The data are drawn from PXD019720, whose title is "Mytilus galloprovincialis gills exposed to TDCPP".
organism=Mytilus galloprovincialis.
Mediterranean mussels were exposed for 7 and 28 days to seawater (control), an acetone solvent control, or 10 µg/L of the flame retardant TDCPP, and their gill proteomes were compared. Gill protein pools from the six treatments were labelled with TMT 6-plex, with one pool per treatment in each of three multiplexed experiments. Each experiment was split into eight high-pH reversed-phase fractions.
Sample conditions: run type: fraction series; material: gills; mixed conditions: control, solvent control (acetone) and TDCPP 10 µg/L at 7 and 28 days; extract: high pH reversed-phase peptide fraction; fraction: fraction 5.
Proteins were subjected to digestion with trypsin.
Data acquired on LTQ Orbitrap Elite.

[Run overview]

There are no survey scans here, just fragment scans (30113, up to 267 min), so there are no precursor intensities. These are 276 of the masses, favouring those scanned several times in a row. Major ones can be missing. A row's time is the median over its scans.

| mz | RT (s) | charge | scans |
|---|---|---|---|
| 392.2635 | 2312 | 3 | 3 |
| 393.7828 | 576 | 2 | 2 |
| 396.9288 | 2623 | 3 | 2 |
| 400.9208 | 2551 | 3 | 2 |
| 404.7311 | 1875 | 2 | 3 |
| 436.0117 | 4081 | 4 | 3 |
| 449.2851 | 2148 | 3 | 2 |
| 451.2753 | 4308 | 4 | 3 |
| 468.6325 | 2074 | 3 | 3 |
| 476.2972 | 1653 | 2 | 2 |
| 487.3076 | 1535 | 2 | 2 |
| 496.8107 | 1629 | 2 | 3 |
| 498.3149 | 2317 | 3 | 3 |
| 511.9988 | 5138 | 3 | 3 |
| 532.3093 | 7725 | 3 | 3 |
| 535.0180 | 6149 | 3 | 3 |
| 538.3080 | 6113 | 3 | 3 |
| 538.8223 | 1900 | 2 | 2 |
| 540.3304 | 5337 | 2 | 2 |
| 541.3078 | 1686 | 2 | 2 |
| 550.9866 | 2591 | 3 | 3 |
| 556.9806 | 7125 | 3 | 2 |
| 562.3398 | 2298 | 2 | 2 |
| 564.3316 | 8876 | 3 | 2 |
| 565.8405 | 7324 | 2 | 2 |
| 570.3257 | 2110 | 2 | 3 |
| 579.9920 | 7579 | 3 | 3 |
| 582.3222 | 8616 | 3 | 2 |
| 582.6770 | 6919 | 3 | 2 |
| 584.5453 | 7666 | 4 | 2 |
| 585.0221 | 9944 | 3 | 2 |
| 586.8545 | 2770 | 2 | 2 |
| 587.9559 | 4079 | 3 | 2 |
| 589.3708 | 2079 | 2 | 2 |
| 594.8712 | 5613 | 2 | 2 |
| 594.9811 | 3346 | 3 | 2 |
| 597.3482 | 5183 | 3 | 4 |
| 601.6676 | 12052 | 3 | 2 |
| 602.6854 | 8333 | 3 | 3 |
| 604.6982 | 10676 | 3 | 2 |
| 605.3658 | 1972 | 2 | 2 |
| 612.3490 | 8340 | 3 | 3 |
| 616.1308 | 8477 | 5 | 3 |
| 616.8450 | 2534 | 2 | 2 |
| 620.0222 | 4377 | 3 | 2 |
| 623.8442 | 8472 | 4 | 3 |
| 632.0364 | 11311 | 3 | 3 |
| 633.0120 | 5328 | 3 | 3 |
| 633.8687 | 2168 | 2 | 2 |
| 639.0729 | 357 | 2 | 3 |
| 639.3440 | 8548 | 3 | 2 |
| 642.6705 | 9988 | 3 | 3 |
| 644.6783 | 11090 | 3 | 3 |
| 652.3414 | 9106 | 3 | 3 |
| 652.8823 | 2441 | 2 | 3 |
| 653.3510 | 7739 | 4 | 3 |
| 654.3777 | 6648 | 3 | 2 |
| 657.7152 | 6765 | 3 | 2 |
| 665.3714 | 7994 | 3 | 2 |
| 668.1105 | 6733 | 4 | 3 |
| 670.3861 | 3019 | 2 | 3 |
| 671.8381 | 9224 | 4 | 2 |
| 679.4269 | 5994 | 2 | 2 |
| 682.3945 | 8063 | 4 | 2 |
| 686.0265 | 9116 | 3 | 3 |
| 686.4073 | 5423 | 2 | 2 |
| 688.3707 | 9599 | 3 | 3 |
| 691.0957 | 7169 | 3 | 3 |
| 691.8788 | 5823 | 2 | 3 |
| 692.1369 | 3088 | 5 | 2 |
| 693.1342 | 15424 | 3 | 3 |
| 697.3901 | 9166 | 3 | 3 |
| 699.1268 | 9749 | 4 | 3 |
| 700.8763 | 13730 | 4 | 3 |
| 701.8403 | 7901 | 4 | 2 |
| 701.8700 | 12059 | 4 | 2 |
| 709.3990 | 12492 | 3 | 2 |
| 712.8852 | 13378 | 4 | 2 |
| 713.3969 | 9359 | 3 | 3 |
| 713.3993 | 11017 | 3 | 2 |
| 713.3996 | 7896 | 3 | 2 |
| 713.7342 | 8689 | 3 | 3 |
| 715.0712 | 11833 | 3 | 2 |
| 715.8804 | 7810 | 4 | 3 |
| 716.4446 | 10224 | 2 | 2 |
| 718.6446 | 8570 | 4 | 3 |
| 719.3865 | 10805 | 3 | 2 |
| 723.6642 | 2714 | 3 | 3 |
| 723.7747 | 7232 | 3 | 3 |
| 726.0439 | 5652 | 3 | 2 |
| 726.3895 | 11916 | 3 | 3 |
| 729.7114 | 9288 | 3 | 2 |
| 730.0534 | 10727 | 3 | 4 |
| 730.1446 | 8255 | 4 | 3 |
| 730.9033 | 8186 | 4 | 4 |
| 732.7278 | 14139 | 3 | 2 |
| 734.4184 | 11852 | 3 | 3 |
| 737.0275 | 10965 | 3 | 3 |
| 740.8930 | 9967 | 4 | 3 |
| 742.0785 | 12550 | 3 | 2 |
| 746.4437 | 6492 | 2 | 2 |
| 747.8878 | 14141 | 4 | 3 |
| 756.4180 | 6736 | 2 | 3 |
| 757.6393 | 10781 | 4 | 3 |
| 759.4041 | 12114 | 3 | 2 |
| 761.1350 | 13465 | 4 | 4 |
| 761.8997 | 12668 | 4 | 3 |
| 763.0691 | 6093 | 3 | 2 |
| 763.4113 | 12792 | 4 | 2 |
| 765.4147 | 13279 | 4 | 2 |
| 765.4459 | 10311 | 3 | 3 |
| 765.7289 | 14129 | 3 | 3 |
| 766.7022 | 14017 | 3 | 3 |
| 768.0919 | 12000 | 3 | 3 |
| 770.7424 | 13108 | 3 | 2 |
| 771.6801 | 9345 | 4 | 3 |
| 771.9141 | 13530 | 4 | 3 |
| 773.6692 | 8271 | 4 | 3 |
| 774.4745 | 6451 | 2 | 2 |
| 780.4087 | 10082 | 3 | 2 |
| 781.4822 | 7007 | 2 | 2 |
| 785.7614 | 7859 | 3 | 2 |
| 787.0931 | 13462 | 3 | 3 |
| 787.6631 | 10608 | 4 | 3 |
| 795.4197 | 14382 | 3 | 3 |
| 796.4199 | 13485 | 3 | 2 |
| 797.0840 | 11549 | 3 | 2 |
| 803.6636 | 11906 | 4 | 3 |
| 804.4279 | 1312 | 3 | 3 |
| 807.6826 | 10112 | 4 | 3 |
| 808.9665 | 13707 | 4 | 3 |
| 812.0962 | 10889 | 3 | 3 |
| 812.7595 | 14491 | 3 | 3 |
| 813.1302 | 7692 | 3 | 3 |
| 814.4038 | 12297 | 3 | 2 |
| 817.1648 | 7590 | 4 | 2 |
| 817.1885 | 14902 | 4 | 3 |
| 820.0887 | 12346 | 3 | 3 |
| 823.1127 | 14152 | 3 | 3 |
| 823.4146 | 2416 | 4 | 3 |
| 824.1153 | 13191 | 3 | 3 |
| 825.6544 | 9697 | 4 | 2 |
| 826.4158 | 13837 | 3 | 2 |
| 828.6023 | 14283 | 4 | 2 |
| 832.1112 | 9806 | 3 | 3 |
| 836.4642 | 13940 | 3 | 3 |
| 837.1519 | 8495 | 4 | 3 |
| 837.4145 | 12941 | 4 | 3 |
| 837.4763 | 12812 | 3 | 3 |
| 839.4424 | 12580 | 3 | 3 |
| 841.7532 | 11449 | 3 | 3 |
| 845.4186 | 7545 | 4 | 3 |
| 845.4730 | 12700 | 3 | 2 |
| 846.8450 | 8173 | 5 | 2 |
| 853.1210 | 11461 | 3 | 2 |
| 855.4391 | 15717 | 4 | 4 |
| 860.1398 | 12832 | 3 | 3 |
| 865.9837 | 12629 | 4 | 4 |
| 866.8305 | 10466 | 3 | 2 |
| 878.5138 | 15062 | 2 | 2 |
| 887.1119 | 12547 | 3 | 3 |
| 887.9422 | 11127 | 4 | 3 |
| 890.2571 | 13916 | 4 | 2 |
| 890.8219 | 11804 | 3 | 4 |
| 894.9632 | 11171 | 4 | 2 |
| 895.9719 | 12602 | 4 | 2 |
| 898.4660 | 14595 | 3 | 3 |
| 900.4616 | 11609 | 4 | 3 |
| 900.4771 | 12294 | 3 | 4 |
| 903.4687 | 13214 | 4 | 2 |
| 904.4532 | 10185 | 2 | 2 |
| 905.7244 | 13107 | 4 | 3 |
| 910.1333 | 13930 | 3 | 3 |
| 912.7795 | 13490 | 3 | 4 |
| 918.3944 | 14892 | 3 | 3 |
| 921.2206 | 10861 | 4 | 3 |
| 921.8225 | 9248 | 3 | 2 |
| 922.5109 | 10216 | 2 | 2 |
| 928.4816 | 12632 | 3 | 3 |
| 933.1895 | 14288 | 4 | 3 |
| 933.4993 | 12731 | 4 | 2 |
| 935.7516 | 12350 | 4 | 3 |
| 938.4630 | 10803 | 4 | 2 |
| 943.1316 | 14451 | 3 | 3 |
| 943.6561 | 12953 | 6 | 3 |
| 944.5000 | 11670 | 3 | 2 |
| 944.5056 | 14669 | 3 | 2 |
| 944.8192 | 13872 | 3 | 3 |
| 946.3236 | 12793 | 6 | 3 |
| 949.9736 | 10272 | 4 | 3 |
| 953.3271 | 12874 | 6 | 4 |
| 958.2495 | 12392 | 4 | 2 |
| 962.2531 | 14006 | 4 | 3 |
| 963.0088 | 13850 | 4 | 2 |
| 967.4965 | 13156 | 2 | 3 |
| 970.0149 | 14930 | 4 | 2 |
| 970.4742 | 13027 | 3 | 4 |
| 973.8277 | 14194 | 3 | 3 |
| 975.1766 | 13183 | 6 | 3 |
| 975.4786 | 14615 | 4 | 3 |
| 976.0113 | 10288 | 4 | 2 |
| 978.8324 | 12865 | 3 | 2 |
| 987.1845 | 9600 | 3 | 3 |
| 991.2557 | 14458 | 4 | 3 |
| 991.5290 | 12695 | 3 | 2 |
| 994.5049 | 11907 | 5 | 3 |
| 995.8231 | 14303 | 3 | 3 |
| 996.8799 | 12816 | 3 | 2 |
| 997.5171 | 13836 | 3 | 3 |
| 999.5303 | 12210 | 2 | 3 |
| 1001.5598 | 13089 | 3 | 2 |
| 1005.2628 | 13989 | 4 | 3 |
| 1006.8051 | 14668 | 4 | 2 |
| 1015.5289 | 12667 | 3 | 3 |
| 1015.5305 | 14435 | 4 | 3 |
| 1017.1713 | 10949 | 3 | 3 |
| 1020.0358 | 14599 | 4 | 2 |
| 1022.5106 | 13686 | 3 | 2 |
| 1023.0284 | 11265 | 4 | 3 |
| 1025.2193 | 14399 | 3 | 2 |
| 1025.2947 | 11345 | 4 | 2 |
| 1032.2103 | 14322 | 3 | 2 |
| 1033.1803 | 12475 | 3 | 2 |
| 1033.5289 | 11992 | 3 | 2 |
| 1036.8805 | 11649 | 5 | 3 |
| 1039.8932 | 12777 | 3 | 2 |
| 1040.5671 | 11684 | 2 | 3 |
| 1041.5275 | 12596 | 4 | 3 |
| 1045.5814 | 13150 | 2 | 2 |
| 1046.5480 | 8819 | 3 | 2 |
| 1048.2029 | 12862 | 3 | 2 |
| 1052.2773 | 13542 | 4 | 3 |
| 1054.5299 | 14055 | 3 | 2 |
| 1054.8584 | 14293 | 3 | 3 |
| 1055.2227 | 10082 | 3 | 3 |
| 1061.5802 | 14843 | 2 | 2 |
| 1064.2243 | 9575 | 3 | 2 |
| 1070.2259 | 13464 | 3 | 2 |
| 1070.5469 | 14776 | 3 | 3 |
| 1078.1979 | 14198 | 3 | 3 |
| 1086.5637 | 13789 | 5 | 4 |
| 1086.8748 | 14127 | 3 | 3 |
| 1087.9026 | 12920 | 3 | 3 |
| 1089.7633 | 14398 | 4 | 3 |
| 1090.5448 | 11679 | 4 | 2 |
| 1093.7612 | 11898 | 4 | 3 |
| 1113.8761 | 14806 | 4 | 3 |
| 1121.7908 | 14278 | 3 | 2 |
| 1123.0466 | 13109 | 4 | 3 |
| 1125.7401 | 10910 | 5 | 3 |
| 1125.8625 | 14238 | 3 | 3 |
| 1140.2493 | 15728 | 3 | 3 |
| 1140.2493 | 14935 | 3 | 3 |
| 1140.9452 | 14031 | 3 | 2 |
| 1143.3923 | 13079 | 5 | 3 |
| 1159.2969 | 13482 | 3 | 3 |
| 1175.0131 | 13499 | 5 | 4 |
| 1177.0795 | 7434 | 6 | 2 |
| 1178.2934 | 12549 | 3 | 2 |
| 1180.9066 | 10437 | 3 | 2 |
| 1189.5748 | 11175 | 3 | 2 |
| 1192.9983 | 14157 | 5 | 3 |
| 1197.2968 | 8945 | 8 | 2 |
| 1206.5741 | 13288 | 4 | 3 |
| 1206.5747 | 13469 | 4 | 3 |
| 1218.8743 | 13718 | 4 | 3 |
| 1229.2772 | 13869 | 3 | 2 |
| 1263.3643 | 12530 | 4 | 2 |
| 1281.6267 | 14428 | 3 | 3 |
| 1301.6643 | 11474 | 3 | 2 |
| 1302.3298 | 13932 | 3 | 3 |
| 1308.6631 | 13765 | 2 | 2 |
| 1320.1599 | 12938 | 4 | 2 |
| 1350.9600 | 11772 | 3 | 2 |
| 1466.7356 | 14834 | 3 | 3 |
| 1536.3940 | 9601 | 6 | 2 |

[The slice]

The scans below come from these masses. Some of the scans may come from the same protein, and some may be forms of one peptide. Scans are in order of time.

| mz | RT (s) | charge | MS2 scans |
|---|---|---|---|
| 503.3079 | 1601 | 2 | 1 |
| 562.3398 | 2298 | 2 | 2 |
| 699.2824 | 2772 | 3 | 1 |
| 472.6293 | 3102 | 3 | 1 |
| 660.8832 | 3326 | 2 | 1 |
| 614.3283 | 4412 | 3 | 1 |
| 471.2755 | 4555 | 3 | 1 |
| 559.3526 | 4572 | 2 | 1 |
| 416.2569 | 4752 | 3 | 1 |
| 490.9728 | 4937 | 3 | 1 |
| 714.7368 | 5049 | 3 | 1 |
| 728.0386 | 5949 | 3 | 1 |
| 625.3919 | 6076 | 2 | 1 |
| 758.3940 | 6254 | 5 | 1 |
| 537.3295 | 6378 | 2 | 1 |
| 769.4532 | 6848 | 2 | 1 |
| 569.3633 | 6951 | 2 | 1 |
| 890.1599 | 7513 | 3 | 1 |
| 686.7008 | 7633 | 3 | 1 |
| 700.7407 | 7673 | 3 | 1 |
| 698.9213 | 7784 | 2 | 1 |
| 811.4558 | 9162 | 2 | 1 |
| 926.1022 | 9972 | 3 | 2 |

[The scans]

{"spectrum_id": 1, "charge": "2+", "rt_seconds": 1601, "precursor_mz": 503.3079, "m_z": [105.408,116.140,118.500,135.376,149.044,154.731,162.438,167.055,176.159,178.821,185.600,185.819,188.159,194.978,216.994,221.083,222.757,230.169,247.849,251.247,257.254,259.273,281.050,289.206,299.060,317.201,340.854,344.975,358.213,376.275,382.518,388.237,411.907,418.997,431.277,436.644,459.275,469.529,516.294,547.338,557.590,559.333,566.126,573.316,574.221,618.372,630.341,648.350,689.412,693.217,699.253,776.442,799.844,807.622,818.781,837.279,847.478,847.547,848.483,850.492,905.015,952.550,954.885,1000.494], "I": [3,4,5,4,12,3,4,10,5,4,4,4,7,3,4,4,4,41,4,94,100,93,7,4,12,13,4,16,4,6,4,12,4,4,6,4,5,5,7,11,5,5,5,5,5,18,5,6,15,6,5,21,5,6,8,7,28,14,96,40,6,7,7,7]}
Shortlist:
* (tmt)-SAAGGGK(tmt) | 90%
From: Intraflagellar transport protein 80 (MGAL_10B001823, A0A8B6H8D9)
Fragment annotation:
376.275 → y1
547.338 → y4
618.372 → y5
689.412 → y6
317.201 → b1
388.237 → b2
459.275 → b3
516.294 → b4
573.316 → b5
630.341 → b6
289.206 → a1
431.277 → a3
230.169 → cleaved tag

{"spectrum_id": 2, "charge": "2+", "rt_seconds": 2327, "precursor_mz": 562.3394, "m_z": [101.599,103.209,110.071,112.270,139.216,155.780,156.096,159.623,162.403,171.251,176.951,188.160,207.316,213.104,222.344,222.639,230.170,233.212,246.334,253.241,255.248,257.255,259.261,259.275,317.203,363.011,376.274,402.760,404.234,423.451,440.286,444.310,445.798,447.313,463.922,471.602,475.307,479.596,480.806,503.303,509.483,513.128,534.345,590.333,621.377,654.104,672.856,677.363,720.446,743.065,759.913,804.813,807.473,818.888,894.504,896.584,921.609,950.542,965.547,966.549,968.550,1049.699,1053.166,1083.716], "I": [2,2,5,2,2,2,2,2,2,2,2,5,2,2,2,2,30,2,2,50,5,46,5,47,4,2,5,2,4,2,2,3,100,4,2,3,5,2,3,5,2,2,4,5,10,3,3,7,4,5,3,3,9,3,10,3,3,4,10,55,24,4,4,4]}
Shortlist:
* (tmt)-SSVSSAK(tmt) | 90%
From: La-related protein 4 (MGAL_10B001588, A0A8B6GJL5)
Fragment annotation:
376.274 → y1
447.313 → y2
534.345 → y3
621.377 → y4
720.446 → y5
807.473 → y6
317.203 → b1
404.234 → b2
503.303 → b3
590.333 → b4
677.363 → b5
475.307 → a3
230.170 → cleaved tag

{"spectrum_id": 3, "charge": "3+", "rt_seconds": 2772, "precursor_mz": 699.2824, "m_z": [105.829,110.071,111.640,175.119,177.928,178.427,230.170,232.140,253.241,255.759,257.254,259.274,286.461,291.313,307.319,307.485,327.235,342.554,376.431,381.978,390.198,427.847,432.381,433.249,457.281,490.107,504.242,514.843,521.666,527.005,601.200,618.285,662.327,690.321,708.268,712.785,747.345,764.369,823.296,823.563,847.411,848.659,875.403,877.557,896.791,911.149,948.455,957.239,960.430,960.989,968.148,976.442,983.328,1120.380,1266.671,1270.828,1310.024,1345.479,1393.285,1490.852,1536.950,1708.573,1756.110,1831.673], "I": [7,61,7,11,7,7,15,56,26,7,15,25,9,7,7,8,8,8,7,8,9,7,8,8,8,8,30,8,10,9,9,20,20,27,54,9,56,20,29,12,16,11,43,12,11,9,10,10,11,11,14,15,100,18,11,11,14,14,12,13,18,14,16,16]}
Shortlist:
* (tmt)-C(cam)GGWGQTHC(cam)DSC(cam)GGDGR | 99%
From: Uncharacterized protein (AM593_08280, A0A3L5TT80)
Fragment annotation:
175.119 → y1
232.140 → y2
708.268 → y7
823.296 → y8
983.328 → y9
1120.380 → y10
390.198 → b1
504.242 → b3
690.321 → b4
747.345 → b5
875.403 → b6
976.442 → b7
662.327 → a4
847.411 → a6
948.455 → a7
110.071 → immonium H
230.170 → cleaved tag

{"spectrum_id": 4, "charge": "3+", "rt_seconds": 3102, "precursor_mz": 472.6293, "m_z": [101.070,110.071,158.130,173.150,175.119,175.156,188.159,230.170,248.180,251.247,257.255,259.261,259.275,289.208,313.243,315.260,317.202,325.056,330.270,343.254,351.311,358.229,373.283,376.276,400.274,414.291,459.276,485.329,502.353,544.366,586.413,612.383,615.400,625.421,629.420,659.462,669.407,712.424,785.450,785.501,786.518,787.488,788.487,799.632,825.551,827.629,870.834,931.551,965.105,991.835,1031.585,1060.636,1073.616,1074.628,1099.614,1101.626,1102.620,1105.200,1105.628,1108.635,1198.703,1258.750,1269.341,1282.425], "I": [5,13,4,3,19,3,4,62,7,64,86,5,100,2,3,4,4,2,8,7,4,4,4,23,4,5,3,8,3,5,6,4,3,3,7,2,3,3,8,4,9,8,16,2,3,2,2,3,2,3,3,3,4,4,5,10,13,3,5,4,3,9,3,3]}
Shortlist:
* (tmt)-IAAQGDK(tmt)VR | 55%
From: glutamate--tRNA ligase (MGAL_10B036714, A0A8B6CIW3), if the peptide is right
Fragment annotation:
175.119 → y1
931.551 → y6
1073.616 → y8
343.254 → b1
414.291 → b2
485.329 → b3
612.383 → b8-H2O^2+
315.260 → a1
101.070 → immonium Q
230.170 → cleaved tag
1074.628 → y8 isotope

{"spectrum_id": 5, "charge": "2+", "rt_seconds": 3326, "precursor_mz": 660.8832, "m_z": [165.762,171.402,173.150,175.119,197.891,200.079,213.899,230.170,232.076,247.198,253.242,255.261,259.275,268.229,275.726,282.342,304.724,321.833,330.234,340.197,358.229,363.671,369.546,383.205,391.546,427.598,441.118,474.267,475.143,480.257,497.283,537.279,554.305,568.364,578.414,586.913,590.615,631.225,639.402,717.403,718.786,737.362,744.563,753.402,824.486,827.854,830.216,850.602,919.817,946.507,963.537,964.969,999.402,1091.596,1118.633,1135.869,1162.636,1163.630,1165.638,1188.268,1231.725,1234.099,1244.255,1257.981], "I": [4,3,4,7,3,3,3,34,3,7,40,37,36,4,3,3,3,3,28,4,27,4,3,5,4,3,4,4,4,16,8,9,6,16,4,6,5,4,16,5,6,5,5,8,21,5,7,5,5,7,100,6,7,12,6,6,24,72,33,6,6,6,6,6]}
Shortlist:
* (tmt)-QPLAQGPPQR | 99%
From: Uncharacterized protein (AM593_08280, A0A3L5TT80)
Fragment annotation:
175.119 → y1
497.283 → y4
554.305 → y5
753.402 → y7
963.537 → y9
358.229 → b1
568.364 → b3
639.402 → b4
824.486 → b6
383.205 → y3-NH3
480.257 → y4-NH3
537.279 → y5-NH3
946.507 → y9-NH3
330.234 → a1
230.170 → cleaved tag

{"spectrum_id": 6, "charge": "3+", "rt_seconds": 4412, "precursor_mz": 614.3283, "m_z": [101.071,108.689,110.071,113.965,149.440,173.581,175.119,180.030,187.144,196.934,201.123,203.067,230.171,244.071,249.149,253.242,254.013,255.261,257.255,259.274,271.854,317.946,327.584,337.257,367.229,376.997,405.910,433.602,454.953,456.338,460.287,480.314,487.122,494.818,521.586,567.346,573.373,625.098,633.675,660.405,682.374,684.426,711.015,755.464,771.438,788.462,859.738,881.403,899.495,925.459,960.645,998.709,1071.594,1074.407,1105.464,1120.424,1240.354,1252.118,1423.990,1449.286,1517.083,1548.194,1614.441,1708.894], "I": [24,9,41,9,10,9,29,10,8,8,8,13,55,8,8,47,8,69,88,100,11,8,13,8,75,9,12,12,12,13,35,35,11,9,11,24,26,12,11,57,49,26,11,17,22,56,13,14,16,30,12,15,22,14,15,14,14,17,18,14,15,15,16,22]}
Shortlist:
* (tmt)-HLSDQDQQSIATIR | 99%
From: Nesprin-1 (MGAL_10B084131, A0A8B6BKF2)
Fragment annotation:
175.119 → y1
460.287 → y4
573.373 → y5
660.405 → y6
788.462 → y7
367.229 → b1
480.314 → b2
567.346 → b3
682.374 → b4
925.459 → b6
771.438 → y7-NH3
899.495 → y8-NH3
101.071 → immonium Q
110.071 → immonium H
230.171 → cleaved tag

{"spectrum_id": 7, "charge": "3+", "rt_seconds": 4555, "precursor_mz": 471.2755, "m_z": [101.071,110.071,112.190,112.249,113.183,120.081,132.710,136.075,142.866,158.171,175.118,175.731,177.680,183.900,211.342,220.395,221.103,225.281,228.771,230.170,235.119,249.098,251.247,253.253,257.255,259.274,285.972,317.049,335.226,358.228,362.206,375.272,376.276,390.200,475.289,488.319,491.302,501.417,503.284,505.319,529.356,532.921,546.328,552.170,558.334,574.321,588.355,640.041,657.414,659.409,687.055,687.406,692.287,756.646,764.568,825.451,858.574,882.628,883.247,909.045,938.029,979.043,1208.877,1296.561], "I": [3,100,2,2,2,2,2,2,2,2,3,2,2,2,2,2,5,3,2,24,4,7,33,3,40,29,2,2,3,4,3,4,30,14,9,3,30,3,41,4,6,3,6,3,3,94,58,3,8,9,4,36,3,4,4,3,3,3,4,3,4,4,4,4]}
Shortlist:
* (tmt)-C(cam)LAIHPDK(tmt) | 99%
From: Echinoderm microtubule-associated protein-like 1/2 (MGAL_10B062815, A0A8B6GX62)
Fragment annotation:
376.276 → y1
491.302 → y2
588.355 → y3
390.200 → b1
503.284 → b2
574.321 → b3
687.406 → b4
362.206 → a1
475.289 → a2
546.328 → a3
659.409 → a4
235.119 → int(HP)
110.071 → immonium H
230.170 → cleaved tag

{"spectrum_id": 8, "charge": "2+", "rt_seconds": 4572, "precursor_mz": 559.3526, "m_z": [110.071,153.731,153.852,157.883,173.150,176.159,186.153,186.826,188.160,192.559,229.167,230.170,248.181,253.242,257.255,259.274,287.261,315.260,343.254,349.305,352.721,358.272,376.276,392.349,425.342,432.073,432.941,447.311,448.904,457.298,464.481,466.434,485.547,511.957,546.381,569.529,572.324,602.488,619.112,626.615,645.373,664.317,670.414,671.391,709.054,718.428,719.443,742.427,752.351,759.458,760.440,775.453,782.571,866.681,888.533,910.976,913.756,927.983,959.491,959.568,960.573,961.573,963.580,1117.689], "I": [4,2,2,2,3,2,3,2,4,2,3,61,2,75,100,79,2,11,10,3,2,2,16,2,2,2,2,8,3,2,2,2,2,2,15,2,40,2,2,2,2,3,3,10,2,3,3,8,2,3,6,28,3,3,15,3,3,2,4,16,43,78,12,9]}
Shortlist:
* (tmt)-IGGDVAK(tmt) | 99%
From: Adenylyl cyclase-associated protein (MGAL_10B048341, A0A8B6HDD1)
Fragment annotation:
376.276 → y1
447.311 → y2
546.381 → y3
718.428 → y5
775.453 → y6
343.254 → b1
457.298 → b3
572.324 → b4
671.391 → b5
742.427 → b6
315.260 → a1
230.170 → cleaved tag

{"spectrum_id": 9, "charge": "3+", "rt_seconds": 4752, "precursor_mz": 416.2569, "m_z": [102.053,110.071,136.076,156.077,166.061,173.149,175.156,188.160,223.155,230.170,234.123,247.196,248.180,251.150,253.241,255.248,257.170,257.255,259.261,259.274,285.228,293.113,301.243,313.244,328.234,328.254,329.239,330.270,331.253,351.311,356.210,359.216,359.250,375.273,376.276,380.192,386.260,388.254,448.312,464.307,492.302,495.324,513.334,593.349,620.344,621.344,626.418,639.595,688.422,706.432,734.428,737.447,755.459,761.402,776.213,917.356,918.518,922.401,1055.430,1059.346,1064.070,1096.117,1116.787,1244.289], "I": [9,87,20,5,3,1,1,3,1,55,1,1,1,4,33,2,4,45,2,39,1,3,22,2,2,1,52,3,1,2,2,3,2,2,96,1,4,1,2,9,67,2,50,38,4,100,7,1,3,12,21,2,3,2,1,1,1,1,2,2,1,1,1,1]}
Shortlist: none found

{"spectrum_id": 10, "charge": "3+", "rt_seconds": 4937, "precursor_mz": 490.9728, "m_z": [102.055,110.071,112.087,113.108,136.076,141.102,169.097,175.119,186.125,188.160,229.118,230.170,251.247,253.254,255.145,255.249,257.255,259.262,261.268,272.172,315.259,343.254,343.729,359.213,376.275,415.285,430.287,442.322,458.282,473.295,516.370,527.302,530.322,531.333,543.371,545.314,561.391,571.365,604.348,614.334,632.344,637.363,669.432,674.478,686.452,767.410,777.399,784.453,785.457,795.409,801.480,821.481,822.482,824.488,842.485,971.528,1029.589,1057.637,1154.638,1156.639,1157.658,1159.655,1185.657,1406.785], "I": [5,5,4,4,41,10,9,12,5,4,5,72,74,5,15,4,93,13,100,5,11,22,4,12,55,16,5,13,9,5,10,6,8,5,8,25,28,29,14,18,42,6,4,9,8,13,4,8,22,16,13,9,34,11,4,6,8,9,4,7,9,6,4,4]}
Shortlist:
* (tmt)-LVEVN(deam)GK(tmt)PR | 99%
From: Nicotinate phosphoribosyltransferase (MGAL_10B028760, A0A8B6D3L1)
Fragment annotation:
175.119 → y1
272.172 → y2
686.452 → y4
343.729 → y4^2+
801.480 → y5
1029.589 → y7
343.254 → b1
442.322 → b2
571.365 → b3
785.457 → b5
842.485 → b6
255.145 → y2-NH3
669.432 → y4-NH3
784.453 → y5-NH3
315.259 → a1
543.371 → a3
102.055 → immonium E
112.087 → immonium R-NH3
230.170 → cleaved tag

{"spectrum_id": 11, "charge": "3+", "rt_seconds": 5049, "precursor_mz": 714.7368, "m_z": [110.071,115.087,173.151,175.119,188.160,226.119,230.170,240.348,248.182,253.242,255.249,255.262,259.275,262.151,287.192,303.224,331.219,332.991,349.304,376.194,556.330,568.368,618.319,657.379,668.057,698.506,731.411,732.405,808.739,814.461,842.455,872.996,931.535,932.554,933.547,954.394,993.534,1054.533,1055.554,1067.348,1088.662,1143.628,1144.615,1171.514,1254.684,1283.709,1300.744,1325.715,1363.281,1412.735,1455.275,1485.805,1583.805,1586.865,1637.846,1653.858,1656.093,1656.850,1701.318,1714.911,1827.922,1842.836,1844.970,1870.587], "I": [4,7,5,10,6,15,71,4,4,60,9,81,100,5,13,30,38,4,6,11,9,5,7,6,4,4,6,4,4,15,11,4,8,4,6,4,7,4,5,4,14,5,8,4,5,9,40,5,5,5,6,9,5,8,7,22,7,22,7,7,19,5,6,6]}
Shortlist:
* (tmt)-TPQTGQPDK(tmt)LLENSR | 99%
From: Tumor necrosis factor ligand superfamily member 10 (MGAL_10B073140, A0A8B6DWZ2)
Fragment annotation:
175.119 → y1
262.151 → y2
376.194 → y3
618.319 → y5
731.411 → y6
1088.662 → y7
1300.744 → y9
1485.805 → y11
1586.865 → y12
1714.911 → y13
331.219 → b1
556.330 → b3
657.379 → b4
842.455 → b6
1054.533 → b8
1283.709 → y9-NH3
303.224 → a1
814.461 → a6
230.170 → cleaved tag

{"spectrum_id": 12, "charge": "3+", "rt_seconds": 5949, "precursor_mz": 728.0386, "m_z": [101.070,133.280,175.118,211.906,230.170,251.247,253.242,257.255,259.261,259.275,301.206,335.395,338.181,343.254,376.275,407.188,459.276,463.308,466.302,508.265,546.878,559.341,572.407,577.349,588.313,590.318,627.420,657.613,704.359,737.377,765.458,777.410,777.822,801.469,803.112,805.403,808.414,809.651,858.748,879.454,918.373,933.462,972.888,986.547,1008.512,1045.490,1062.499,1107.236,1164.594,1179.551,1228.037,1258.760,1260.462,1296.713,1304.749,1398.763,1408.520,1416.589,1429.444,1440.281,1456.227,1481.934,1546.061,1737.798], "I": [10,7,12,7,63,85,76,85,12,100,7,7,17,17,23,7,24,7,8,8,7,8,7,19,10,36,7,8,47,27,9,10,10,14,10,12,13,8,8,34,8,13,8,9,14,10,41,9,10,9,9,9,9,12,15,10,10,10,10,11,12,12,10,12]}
Shortlist:
* (tmt)-ASAMNTQELQAAC(cam)NSK(tmt) | 99%
From: Tumor necrosis factor ligand superfamily member 10 (MGAL_10B073140, A0A8B6DWZ2)
Fragment annotation:
376.275 → y1
463.308 → y2
577.349 → y3
737.377 → y4
808.414 → y5
879.454 → y6
301.206 → b1
459.276 → b3
590.318 → b4
704.359 → b5
805.403 → b6
933.462 → b7
1062.499 → b8
559.341 → y3-H2O
1045.490 → b8-NH3
777.410 → a6
101.070 → immonium Q
230.170 → cleaved tag

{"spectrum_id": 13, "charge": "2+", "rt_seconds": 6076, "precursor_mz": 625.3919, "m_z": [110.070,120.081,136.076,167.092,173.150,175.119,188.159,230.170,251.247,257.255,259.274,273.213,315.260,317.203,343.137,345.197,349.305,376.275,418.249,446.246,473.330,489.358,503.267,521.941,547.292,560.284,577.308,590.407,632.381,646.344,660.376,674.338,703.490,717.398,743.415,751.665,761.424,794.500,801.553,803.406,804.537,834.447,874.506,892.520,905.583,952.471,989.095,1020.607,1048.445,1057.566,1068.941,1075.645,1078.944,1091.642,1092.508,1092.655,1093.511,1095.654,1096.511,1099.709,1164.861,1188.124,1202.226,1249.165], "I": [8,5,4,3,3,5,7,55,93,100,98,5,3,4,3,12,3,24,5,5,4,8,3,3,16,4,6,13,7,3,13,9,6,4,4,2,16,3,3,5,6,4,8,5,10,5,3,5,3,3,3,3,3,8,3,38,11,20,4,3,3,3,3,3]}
Shortlist:
* (tmt)-DTTLTLK(tmt) | 98%
From: Nesprin-1 (MGAL_10B084131, A0A8B6BKF2)
Fragment annotation:
376.275 → y1
489.358 → y2
590.407 → y3
703.490 → y4
804.537 → y5
905.583 → y6
345.197 → b1
446.246 → b2
547.292 → b3
660.376 → b4
761.424 → b5
874.506 → b6
743.415 → b5-H2O
317.203 → a1
418.249 → a2
632.381 → a4
230.170 → cleaved tag

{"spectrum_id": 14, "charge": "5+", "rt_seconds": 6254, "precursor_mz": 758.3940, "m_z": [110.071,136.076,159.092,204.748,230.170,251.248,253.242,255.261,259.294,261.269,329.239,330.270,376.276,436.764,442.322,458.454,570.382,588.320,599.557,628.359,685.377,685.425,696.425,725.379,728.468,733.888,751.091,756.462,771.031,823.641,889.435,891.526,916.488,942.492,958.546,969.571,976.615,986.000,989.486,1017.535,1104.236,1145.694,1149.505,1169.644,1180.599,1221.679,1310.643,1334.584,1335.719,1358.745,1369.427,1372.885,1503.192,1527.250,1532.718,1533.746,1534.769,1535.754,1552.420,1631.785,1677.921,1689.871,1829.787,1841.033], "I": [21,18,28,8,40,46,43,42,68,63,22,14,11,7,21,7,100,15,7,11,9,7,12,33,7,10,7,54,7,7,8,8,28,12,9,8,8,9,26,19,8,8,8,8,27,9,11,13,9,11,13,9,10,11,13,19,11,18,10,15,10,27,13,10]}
Shortlist:
* (tmt)-VIQWC(cam)TYHK(tmt)DDPPPQEDDENK(tmt)EK(tmt) | 99%
From: S-phase kinase-associated protein 1 (MGAL_10B091000, A0A8B6F7R2)
Fragment annotation:
376.276 → y1
976.615 → y4
1335.719 → y7
1689.871 → y10
942.492 → y12^2+
329.239 → b1
442.322 → b2
570.382 → b3
756.462 → b4
916.488 → b5
1017.535 → b6
1180.599 → b7
728.468 → a4
588.320 → int(K(tmt)DD)
685.377 → int(K(tmt)DDP)
725.379 → int(HK(tmt)DD)
110.071 → immonium H
136.076 → immonium Y
159.092 → immonium W
230.170 → cleaved tag

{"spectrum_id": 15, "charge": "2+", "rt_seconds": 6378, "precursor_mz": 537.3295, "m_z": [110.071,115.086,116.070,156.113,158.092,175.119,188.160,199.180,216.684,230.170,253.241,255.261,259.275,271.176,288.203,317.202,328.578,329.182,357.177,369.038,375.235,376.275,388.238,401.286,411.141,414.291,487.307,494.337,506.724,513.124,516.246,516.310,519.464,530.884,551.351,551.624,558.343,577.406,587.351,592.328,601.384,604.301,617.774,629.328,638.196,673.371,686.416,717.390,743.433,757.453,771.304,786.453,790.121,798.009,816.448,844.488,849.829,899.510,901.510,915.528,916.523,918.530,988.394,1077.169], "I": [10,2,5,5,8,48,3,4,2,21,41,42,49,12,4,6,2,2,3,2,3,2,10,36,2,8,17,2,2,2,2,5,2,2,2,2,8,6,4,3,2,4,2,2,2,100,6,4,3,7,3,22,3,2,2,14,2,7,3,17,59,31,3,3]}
Shortlist:
* (tmt)-SAVADILR | 98%
From: Echinoderm microtubule-associated protein-like 1/2 (MGAL_10B062815, A0A8B6GX62)
Fragment annotation:
175.119 → y1
288.203 → y2
401.286 → y3
516.310 → y4
587.351 → y5
686.416 → y6
757.453 → y7
317.202 → b1
388.238 → b2
487.307 → b3
558.343 → b4
673.371 → b5
786.453 → b6
158.092 → y1-NH3
271.176 → y2-NH3
357.177 → int(AVAD)
230.170 → cleaved tag

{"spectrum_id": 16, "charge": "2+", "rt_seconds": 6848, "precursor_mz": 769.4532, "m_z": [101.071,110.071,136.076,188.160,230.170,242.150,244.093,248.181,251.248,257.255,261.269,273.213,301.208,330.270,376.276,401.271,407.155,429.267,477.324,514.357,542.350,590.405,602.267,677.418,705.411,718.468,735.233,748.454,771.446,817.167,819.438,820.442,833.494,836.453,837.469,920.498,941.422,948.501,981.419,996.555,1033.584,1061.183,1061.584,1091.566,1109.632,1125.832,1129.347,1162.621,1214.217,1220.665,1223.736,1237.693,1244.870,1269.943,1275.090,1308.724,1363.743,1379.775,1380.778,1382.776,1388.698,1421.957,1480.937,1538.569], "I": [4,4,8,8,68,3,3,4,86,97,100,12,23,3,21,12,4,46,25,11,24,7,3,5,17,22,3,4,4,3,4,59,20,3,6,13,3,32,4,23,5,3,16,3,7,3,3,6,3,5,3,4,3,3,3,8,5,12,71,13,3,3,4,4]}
Shortlist:
* (tmt)-AQLYDQITK(tmt) | 99%
From: Eukaryotic translation initiation factor 3 subunit L (MGAL_10B042192, A0A8B6FQN1)
Fragment annotation:
376.276 → y1
477.324 → y2
590.405 → y3
718.468 → y4
833.494 → y5
996.555 → y6
1109.632 → y7
1237.693 → y8
301.208 → b1
429.267 → b2
542.350 → b3
705.411 → b4
820.442 → b5
948.501 → b6
1061.584 → b7
1162.621 → b8
1220.665 → y8-NH3
273.213 → a1
401.271 → a2
514.357 → a3
677.418 → a4
1033.584 → a7
242.150 → int(QL)
244.093 → int(DQ)
407.155 → int(YDQ)
101.071 → immonium Q
136.076 → immonium Y
230.170 → cleaved tag

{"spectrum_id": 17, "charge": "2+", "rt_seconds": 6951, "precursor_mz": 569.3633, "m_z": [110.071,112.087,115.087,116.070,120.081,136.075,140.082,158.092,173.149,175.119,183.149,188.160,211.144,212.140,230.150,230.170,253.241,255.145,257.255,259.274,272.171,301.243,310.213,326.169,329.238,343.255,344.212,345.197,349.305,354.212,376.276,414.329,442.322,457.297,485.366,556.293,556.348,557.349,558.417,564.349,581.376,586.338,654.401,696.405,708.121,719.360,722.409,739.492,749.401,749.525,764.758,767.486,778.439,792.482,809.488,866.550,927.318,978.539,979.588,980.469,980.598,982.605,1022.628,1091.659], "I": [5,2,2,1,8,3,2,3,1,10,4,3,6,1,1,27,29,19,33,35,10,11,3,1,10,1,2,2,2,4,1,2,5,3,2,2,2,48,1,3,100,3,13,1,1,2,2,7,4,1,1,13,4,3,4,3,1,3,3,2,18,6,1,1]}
Shortlist:
* (tmt)-VIDPIVPR | 99%
From: glutamate--tRNA ligase (MGAL_10B036714, A0A8B6CIW3)
Fragment annotation:
175.119 → y1
272.171 → y2
581.376 → y5
696.405 → y6
809.488 → y7
329.238 → b1
442.322 → b2
557.349 → b3
654.401 → b4
767.486 → b5
866.550 → b6
158.092 → y1-NH3
255.145 → y2-NH3
354.212 → y3-NH3
564.349 → y5-NH3
301.243 → a1
414.329 → a2
739.492 → a5
183.149 → int(PI-CO)
211.144 → int(PI)
310.213 → int(PIV)
326.169 → int(IDP)
112.087 → immonium R-NH3
230.170 → cleaved tag

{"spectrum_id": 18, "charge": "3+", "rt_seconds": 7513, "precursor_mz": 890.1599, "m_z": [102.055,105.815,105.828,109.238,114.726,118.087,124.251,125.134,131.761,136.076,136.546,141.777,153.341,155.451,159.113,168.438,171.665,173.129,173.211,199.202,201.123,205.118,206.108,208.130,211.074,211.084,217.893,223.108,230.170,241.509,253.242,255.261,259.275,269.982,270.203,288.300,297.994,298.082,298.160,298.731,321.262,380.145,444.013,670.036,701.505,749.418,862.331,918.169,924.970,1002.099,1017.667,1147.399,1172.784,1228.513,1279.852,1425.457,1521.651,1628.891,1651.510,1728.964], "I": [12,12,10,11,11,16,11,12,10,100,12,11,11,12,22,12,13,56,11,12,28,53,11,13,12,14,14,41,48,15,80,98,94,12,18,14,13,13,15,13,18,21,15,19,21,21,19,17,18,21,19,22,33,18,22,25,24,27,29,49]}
Shortlist:
* (tmt)-LK(tmt)K(tmt)DNPESEGVSYESLSV | 60%
From: Vacuolar protein sorting-associated protein 35 (MGAL_10B000338, A0A8B6DMH6), if the peptide is right
Fragment annotation:
118.087 → y1
205.118 → y2
1172.784 → b4
102.055 → immonium E
136.076 → immonium Y
230.170 → cleaved tag

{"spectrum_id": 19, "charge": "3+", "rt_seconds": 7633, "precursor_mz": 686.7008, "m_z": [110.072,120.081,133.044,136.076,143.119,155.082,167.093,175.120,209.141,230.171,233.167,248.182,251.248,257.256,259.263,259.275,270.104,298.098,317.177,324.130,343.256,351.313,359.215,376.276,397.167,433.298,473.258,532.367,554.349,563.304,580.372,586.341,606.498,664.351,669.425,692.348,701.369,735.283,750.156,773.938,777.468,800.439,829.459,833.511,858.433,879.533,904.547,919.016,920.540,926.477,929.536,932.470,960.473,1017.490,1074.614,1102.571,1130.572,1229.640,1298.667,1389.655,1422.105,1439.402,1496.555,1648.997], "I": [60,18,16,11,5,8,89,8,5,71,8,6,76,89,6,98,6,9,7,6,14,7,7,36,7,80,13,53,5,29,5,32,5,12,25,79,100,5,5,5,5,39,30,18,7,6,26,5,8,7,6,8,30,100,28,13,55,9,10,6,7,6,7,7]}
Shortlist:
* (tmt)-ENLDVC(cam)GIVC(cam)HVGK(tmt) | 99%
From: Dehydrogenase/reductase SDR family member 4 (MGAL_10B089677, A0A8B6C2Q4)
Fragment annotation:
376.276 → y1
433.298 → y2
532.367 → y3
669.425 → y4
829.459 → y5
359.215 → b1
473.258 → b2
586.341 → b3
701.369 → b4
800.439 → b5
960.473 → b6
1017.490 → b7
1130.572 → b8
1229.640 → b9
932.470 → a6
270.104 → int(C(cam)H-CO)
298.098 → int(C(cam)H)
397.167 → int(VC(cam)H)
110.072 → immonium H
133.044 → immonium C(cam)
230.171 → cleaved tag

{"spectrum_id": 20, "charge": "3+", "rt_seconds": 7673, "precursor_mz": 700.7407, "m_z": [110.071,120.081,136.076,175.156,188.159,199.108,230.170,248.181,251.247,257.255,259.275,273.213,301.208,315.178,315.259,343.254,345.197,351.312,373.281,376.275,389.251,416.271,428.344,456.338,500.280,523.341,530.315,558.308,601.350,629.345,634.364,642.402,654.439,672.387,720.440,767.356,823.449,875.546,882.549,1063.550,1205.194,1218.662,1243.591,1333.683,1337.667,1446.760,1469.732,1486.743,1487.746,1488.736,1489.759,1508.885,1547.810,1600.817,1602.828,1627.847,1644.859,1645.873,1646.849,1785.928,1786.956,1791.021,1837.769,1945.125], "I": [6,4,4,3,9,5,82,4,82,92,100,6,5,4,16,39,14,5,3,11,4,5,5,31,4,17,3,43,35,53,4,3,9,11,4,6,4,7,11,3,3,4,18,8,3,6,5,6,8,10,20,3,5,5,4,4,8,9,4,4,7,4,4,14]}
Shortlist:
* (tmt)-LLPTLDNNDK(tmt)ETLR | 99%
From: Nesprin-1 (MGAL_10B084131, A0A8B6BKF2)
Fragment annotation:
389.251 → y3
875.546 → y5
1218.662 → y8
1333.683 → y9
1446.760 → y10
1547.810 → y11
1644.859 → y12
343.254 → b1
456.338 → b2
654.439 → b4
882.549 → b6
500.280 → y4-H2O
1627.847 → y12-NH3
315.259 → a1
428.344 → a2
230.170 → cleaved tag
1645.873 → y12 isotope

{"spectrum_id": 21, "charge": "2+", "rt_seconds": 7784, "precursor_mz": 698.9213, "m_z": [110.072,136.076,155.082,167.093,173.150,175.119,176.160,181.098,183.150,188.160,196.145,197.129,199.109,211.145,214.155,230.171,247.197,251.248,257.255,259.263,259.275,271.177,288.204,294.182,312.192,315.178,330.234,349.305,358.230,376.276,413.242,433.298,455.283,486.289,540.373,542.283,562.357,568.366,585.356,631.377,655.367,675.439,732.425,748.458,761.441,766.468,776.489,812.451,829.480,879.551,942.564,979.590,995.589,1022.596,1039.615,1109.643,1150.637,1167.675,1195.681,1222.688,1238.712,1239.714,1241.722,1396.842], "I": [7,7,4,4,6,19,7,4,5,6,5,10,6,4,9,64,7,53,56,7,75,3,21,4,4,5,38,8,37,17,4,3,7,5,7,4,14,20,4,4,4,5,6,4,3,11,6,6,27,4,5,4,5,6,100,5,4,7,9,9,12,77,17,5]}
Shortlist:
* (tmt)-QPLPTLTELR | 99%
From: Nicotinate phosphoribosyltransferase (MGAL_10B028760, A0A8B6D3L1)
Fragment annotation:
175.119 → y1
288.204 → y2
631.377 → y5
732.425 → y6
829.480 → y7
942.564 → y8
1039.615 → y9
358.230 → b1
455.283 → b2
568.366 → b3
766.468 → b5
879.551 → b6
1109.643 → b8
271.177 → y2-NH3
812.451 → y7-NH3
1022.596 → y9-NH3
748.458 → b5-H2O
330.234 → a1
540.373 → a3
1396.842 → p
294.182 → int(LPT-H2O)
312.192 → int(LPT)
413.242 → int(PTLT)
542.283 → int(PTLTE)
655.367 → int(PTLTEL)
230.171 → cleaved tag

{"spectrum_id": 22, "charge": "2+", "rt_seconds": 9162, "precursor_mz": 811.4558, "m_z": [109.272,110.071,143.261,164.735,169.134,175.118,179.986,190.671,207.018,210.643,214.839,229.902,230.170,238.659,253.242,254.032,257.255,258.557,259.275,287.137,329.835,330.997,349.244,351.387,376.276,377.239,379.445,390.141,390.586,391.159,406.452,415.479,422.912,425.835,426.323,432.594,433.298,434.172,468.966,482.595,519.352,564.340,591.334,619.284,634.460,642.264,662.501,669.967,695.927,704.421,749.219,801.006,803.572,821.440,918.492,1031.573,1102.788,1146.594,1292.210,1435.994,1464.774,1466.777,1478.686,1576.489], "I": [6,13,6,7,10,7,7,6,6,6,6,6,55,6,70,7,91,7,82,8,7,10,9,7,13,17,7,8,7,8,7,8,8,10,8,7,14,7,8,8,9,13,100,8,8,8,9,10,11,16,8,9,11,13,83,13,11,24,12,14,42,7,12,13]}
Shortlist:
* (tmt)-FVDLPGAEMGK(tmt) | 99%
From: glutamate--tRNA ligase (MGAL_10B036714, A0A8B6CIW3)
Fragment annotation:
376.276 → y1
433.298 → y2
564.340 → y3
821.440 → y6
918.492 → y7
1031.573 → y8
1146.594 → y9
377.239 → b1
591.334 → b3
704.421 → b4
349.244 → a1
230.170 → cleaved tag

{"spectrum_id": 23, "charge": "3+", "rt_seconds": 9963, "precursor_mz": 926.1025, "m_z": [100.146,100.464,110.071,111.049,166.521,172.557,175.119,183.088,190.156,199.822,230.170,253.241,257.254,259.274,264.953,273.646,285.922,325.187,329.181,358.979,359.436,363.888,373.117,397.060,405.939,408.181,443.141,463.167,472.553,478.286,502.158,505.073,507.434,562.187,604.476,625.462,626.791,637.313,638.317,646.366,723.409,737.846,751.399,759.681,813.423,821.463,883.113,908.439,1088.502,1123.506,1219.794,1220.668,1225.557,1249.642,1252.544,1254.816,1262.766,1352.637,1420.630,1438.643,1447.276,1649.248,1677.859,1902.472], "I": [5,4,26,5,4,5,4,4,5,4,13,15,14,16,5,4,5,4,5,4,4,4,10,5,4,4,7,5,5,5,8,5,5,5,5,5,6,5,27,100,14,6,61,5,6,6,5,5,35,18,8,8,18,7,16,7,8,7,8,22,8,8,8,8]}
Shortlist:
* (tmt)-TFC(cam)LPC(cam)DEVSIHPDDDPINFR | 99%
From: Tumor necrosis factor ligand superfamily member 10 (MGAL_10B073140, A0A8B6DWZ2)
Fragment annotation:
175.119 → y1
646.366 → y5
1088.502 → y9
1225.557 → y10
478.286 → b2
638.317 → b3
751.399 → b4
1123.506 → b7
1252.544 → b8
1438.643 → b10
1420.630 → b10-H2O
723.409 → a4
325.187 → int(PIN)
373.117 → int(PC(cam)D)
443.141 → int(PDDD)
502.158 → int(PC(cam)DE)
110.071 → immonium H
230.170 → cleaved tag

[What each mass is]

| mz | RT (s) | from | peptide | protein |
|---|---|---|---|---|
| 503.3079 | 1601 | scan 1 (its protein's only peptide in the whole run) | (tmt)-SAAGGGK(tmt) | Intraflagellar transport protein 80 (A0A8B6H8D9) (rests on one peptide) |
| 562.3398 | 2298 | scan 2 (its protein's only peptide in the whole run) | (tmt)-SSVSSAK(tmt) | La-related protein 4 (A0A8B6GJL5) (rests on one peptide) |
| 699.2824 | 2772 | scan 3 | (tmt)-C(cam)GGWGQTHC(cam)DSC(cam)GGDGR | Uncharacterized protein (A0A3L5TT80) |
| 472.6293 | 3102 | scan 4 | (tmt)-IAAQGDK(tmt)VR (uncertain) | glutamate--tRNA ligase (A0A8B6CIW3), if the peptide is right |
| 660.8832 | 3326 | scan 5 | (tmt)-QPLAQGPPQR | Uncharacterized protein (A0A3L5TT80) |
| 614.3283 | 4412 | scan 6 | (tmt)-HLSDQDQQSIATIR | Nesprin-1 (A0A8B6BKF2) |
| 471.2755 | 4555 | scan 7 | (tmt)-C(cam)LAIHPDK(tmt) | Echinoderm microtubule-associated protein-like 1/2 (A0A8B6GX62) |
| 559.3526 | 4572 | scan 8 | (tmt)-IGGDVAK(tmt) | Adenylyl cyclase-associated protein (A0A8B6HDD1) |
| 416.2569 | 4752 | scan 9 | unknown | - |
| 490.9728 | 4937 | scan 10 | (tmt)-LVEVN(deam)GK(tmt)PR | Nicotinate phosphoribosyltransferase (A0A8B6D3L1) |
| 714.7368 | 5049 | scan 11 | (tmt)-TPQTGQPDK(tmt)LLENSR | Tumor necrosis factor ligand superfamily member 10 (A0A8B6DWZ2) |
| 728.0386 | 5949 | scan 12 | (tmt)-ASAMNTQELQAAC(cam)NSK(tmt) | Tumor necrosis factor ligand superfamily member 10 (A0A8B6DWZ2) |
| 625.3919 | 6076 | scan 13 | (tmt)-DTTLTLK(tmt) | Nesprin-1 (A0A8B6BKF2) |
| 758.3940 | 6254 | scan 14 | (tmt)-VIQWC(cam)TYHK(tmt)DDPPPQEDDENK(tmt)EK(tmt) | S-phase kinase-associated protein 1 (A0A8B6F7R2) |
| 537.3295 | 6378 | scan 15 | (tmt)-SAVADILR | Echinoderm microtubule-associated protein-like 1/2 (A0A8B6GX62) |
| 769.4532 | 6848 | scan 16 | (tmt)-AQLYDQITK(tmt) | Eukaryotic translation initiation factor 3 subunit L (A0A8B6FQN1) |
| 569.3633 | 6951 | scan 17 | (tmt)-VIDPIVPR | glutamate--tRNA ligase (A0A8B6CIW3) |
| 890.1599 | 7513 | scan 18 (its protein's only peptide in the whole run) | (tmt)-LK(tmt)K(tmt)DNPESEGVSYESLSV (uncertain) | Vacuolar protein sorting-associated protein 35 (A0A8B6DMH6), if the peptide is right (rests on one peptide) |
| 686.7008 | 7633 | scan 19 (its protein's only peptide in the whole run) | (tmt)-ENLDVC(cam)GIVC(cam)HVGK(tmt) | Dehydrogenase/reductase SDR family member 4 (A0A8B6C2Q4) (rests on one peptide) |
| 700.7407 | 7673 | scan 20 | (tmt)-LLPTLDNNDK(tmt)ETLR | Nesprin-1 (A0A8B6BKF2) |
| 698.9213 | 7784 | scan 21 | (tmt)-QPLPTLTELR | Nicotinate phosphoribosyltransferase (A0A8B6D3L1) |
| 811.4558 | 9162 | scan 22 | (tmt)-FVDLPGAEMGK(tmt) | glutamate--tRNA ligase (A0A8B6CIW3) |
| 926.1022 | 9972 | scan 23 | (tmt)-TFC(cam)LPC(cam)DEVSIHPDDDPINFR | Tumor necrosis factor ligand superfamily member 10 (A0A8B6DWZ2) |

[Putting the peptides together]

- Scans 3 and 5: 2 peptides of Uncharacterized protein (AM593_08280, A0A3L5TT80). These scans cover residues 35-44 and 211-227 of its 369 residues.
- Scans 6, 13 and 20: 3 peptides of Nesprin-1 (MGAL_10B084131, A0A8B6BKF2). These scans cover residues 92-105, 698-704 and 1911-1924 of its 3938 residues.
- Scans 7 and 15: 2 peptides of Echinoderm microtubule-associated protein-like 1/2 (MGAL_10B062815, A0A8B6GX62). These scans cover residues 71-78 and 277-284 of its 554 residues.
- Scans 10 and 21: 2 peptides of Nicotinate phosphoribosyltransferase (MGAL_10B028760, A0A8B6D3L1). These scans cover residues 403-411 and 492-501 of its 550 residues.
- Scans 11, 12 and 23: 3 peptides of Tumor necrosis factor ligand superfamily member 10 (MGAL_10B073140, A0A8B6DWZ2). These scans cover residues 77-97, 134-149 and 236-250 of its 302 residues.
- Scans 17 and 22: 2 peptides of glutamate--tRNA ligase (MGAL_10B036714, A0A8B6CIW3). These scans cover residues 178-188 and 490-497 of its 975 residues. Scan 4 may belong here too.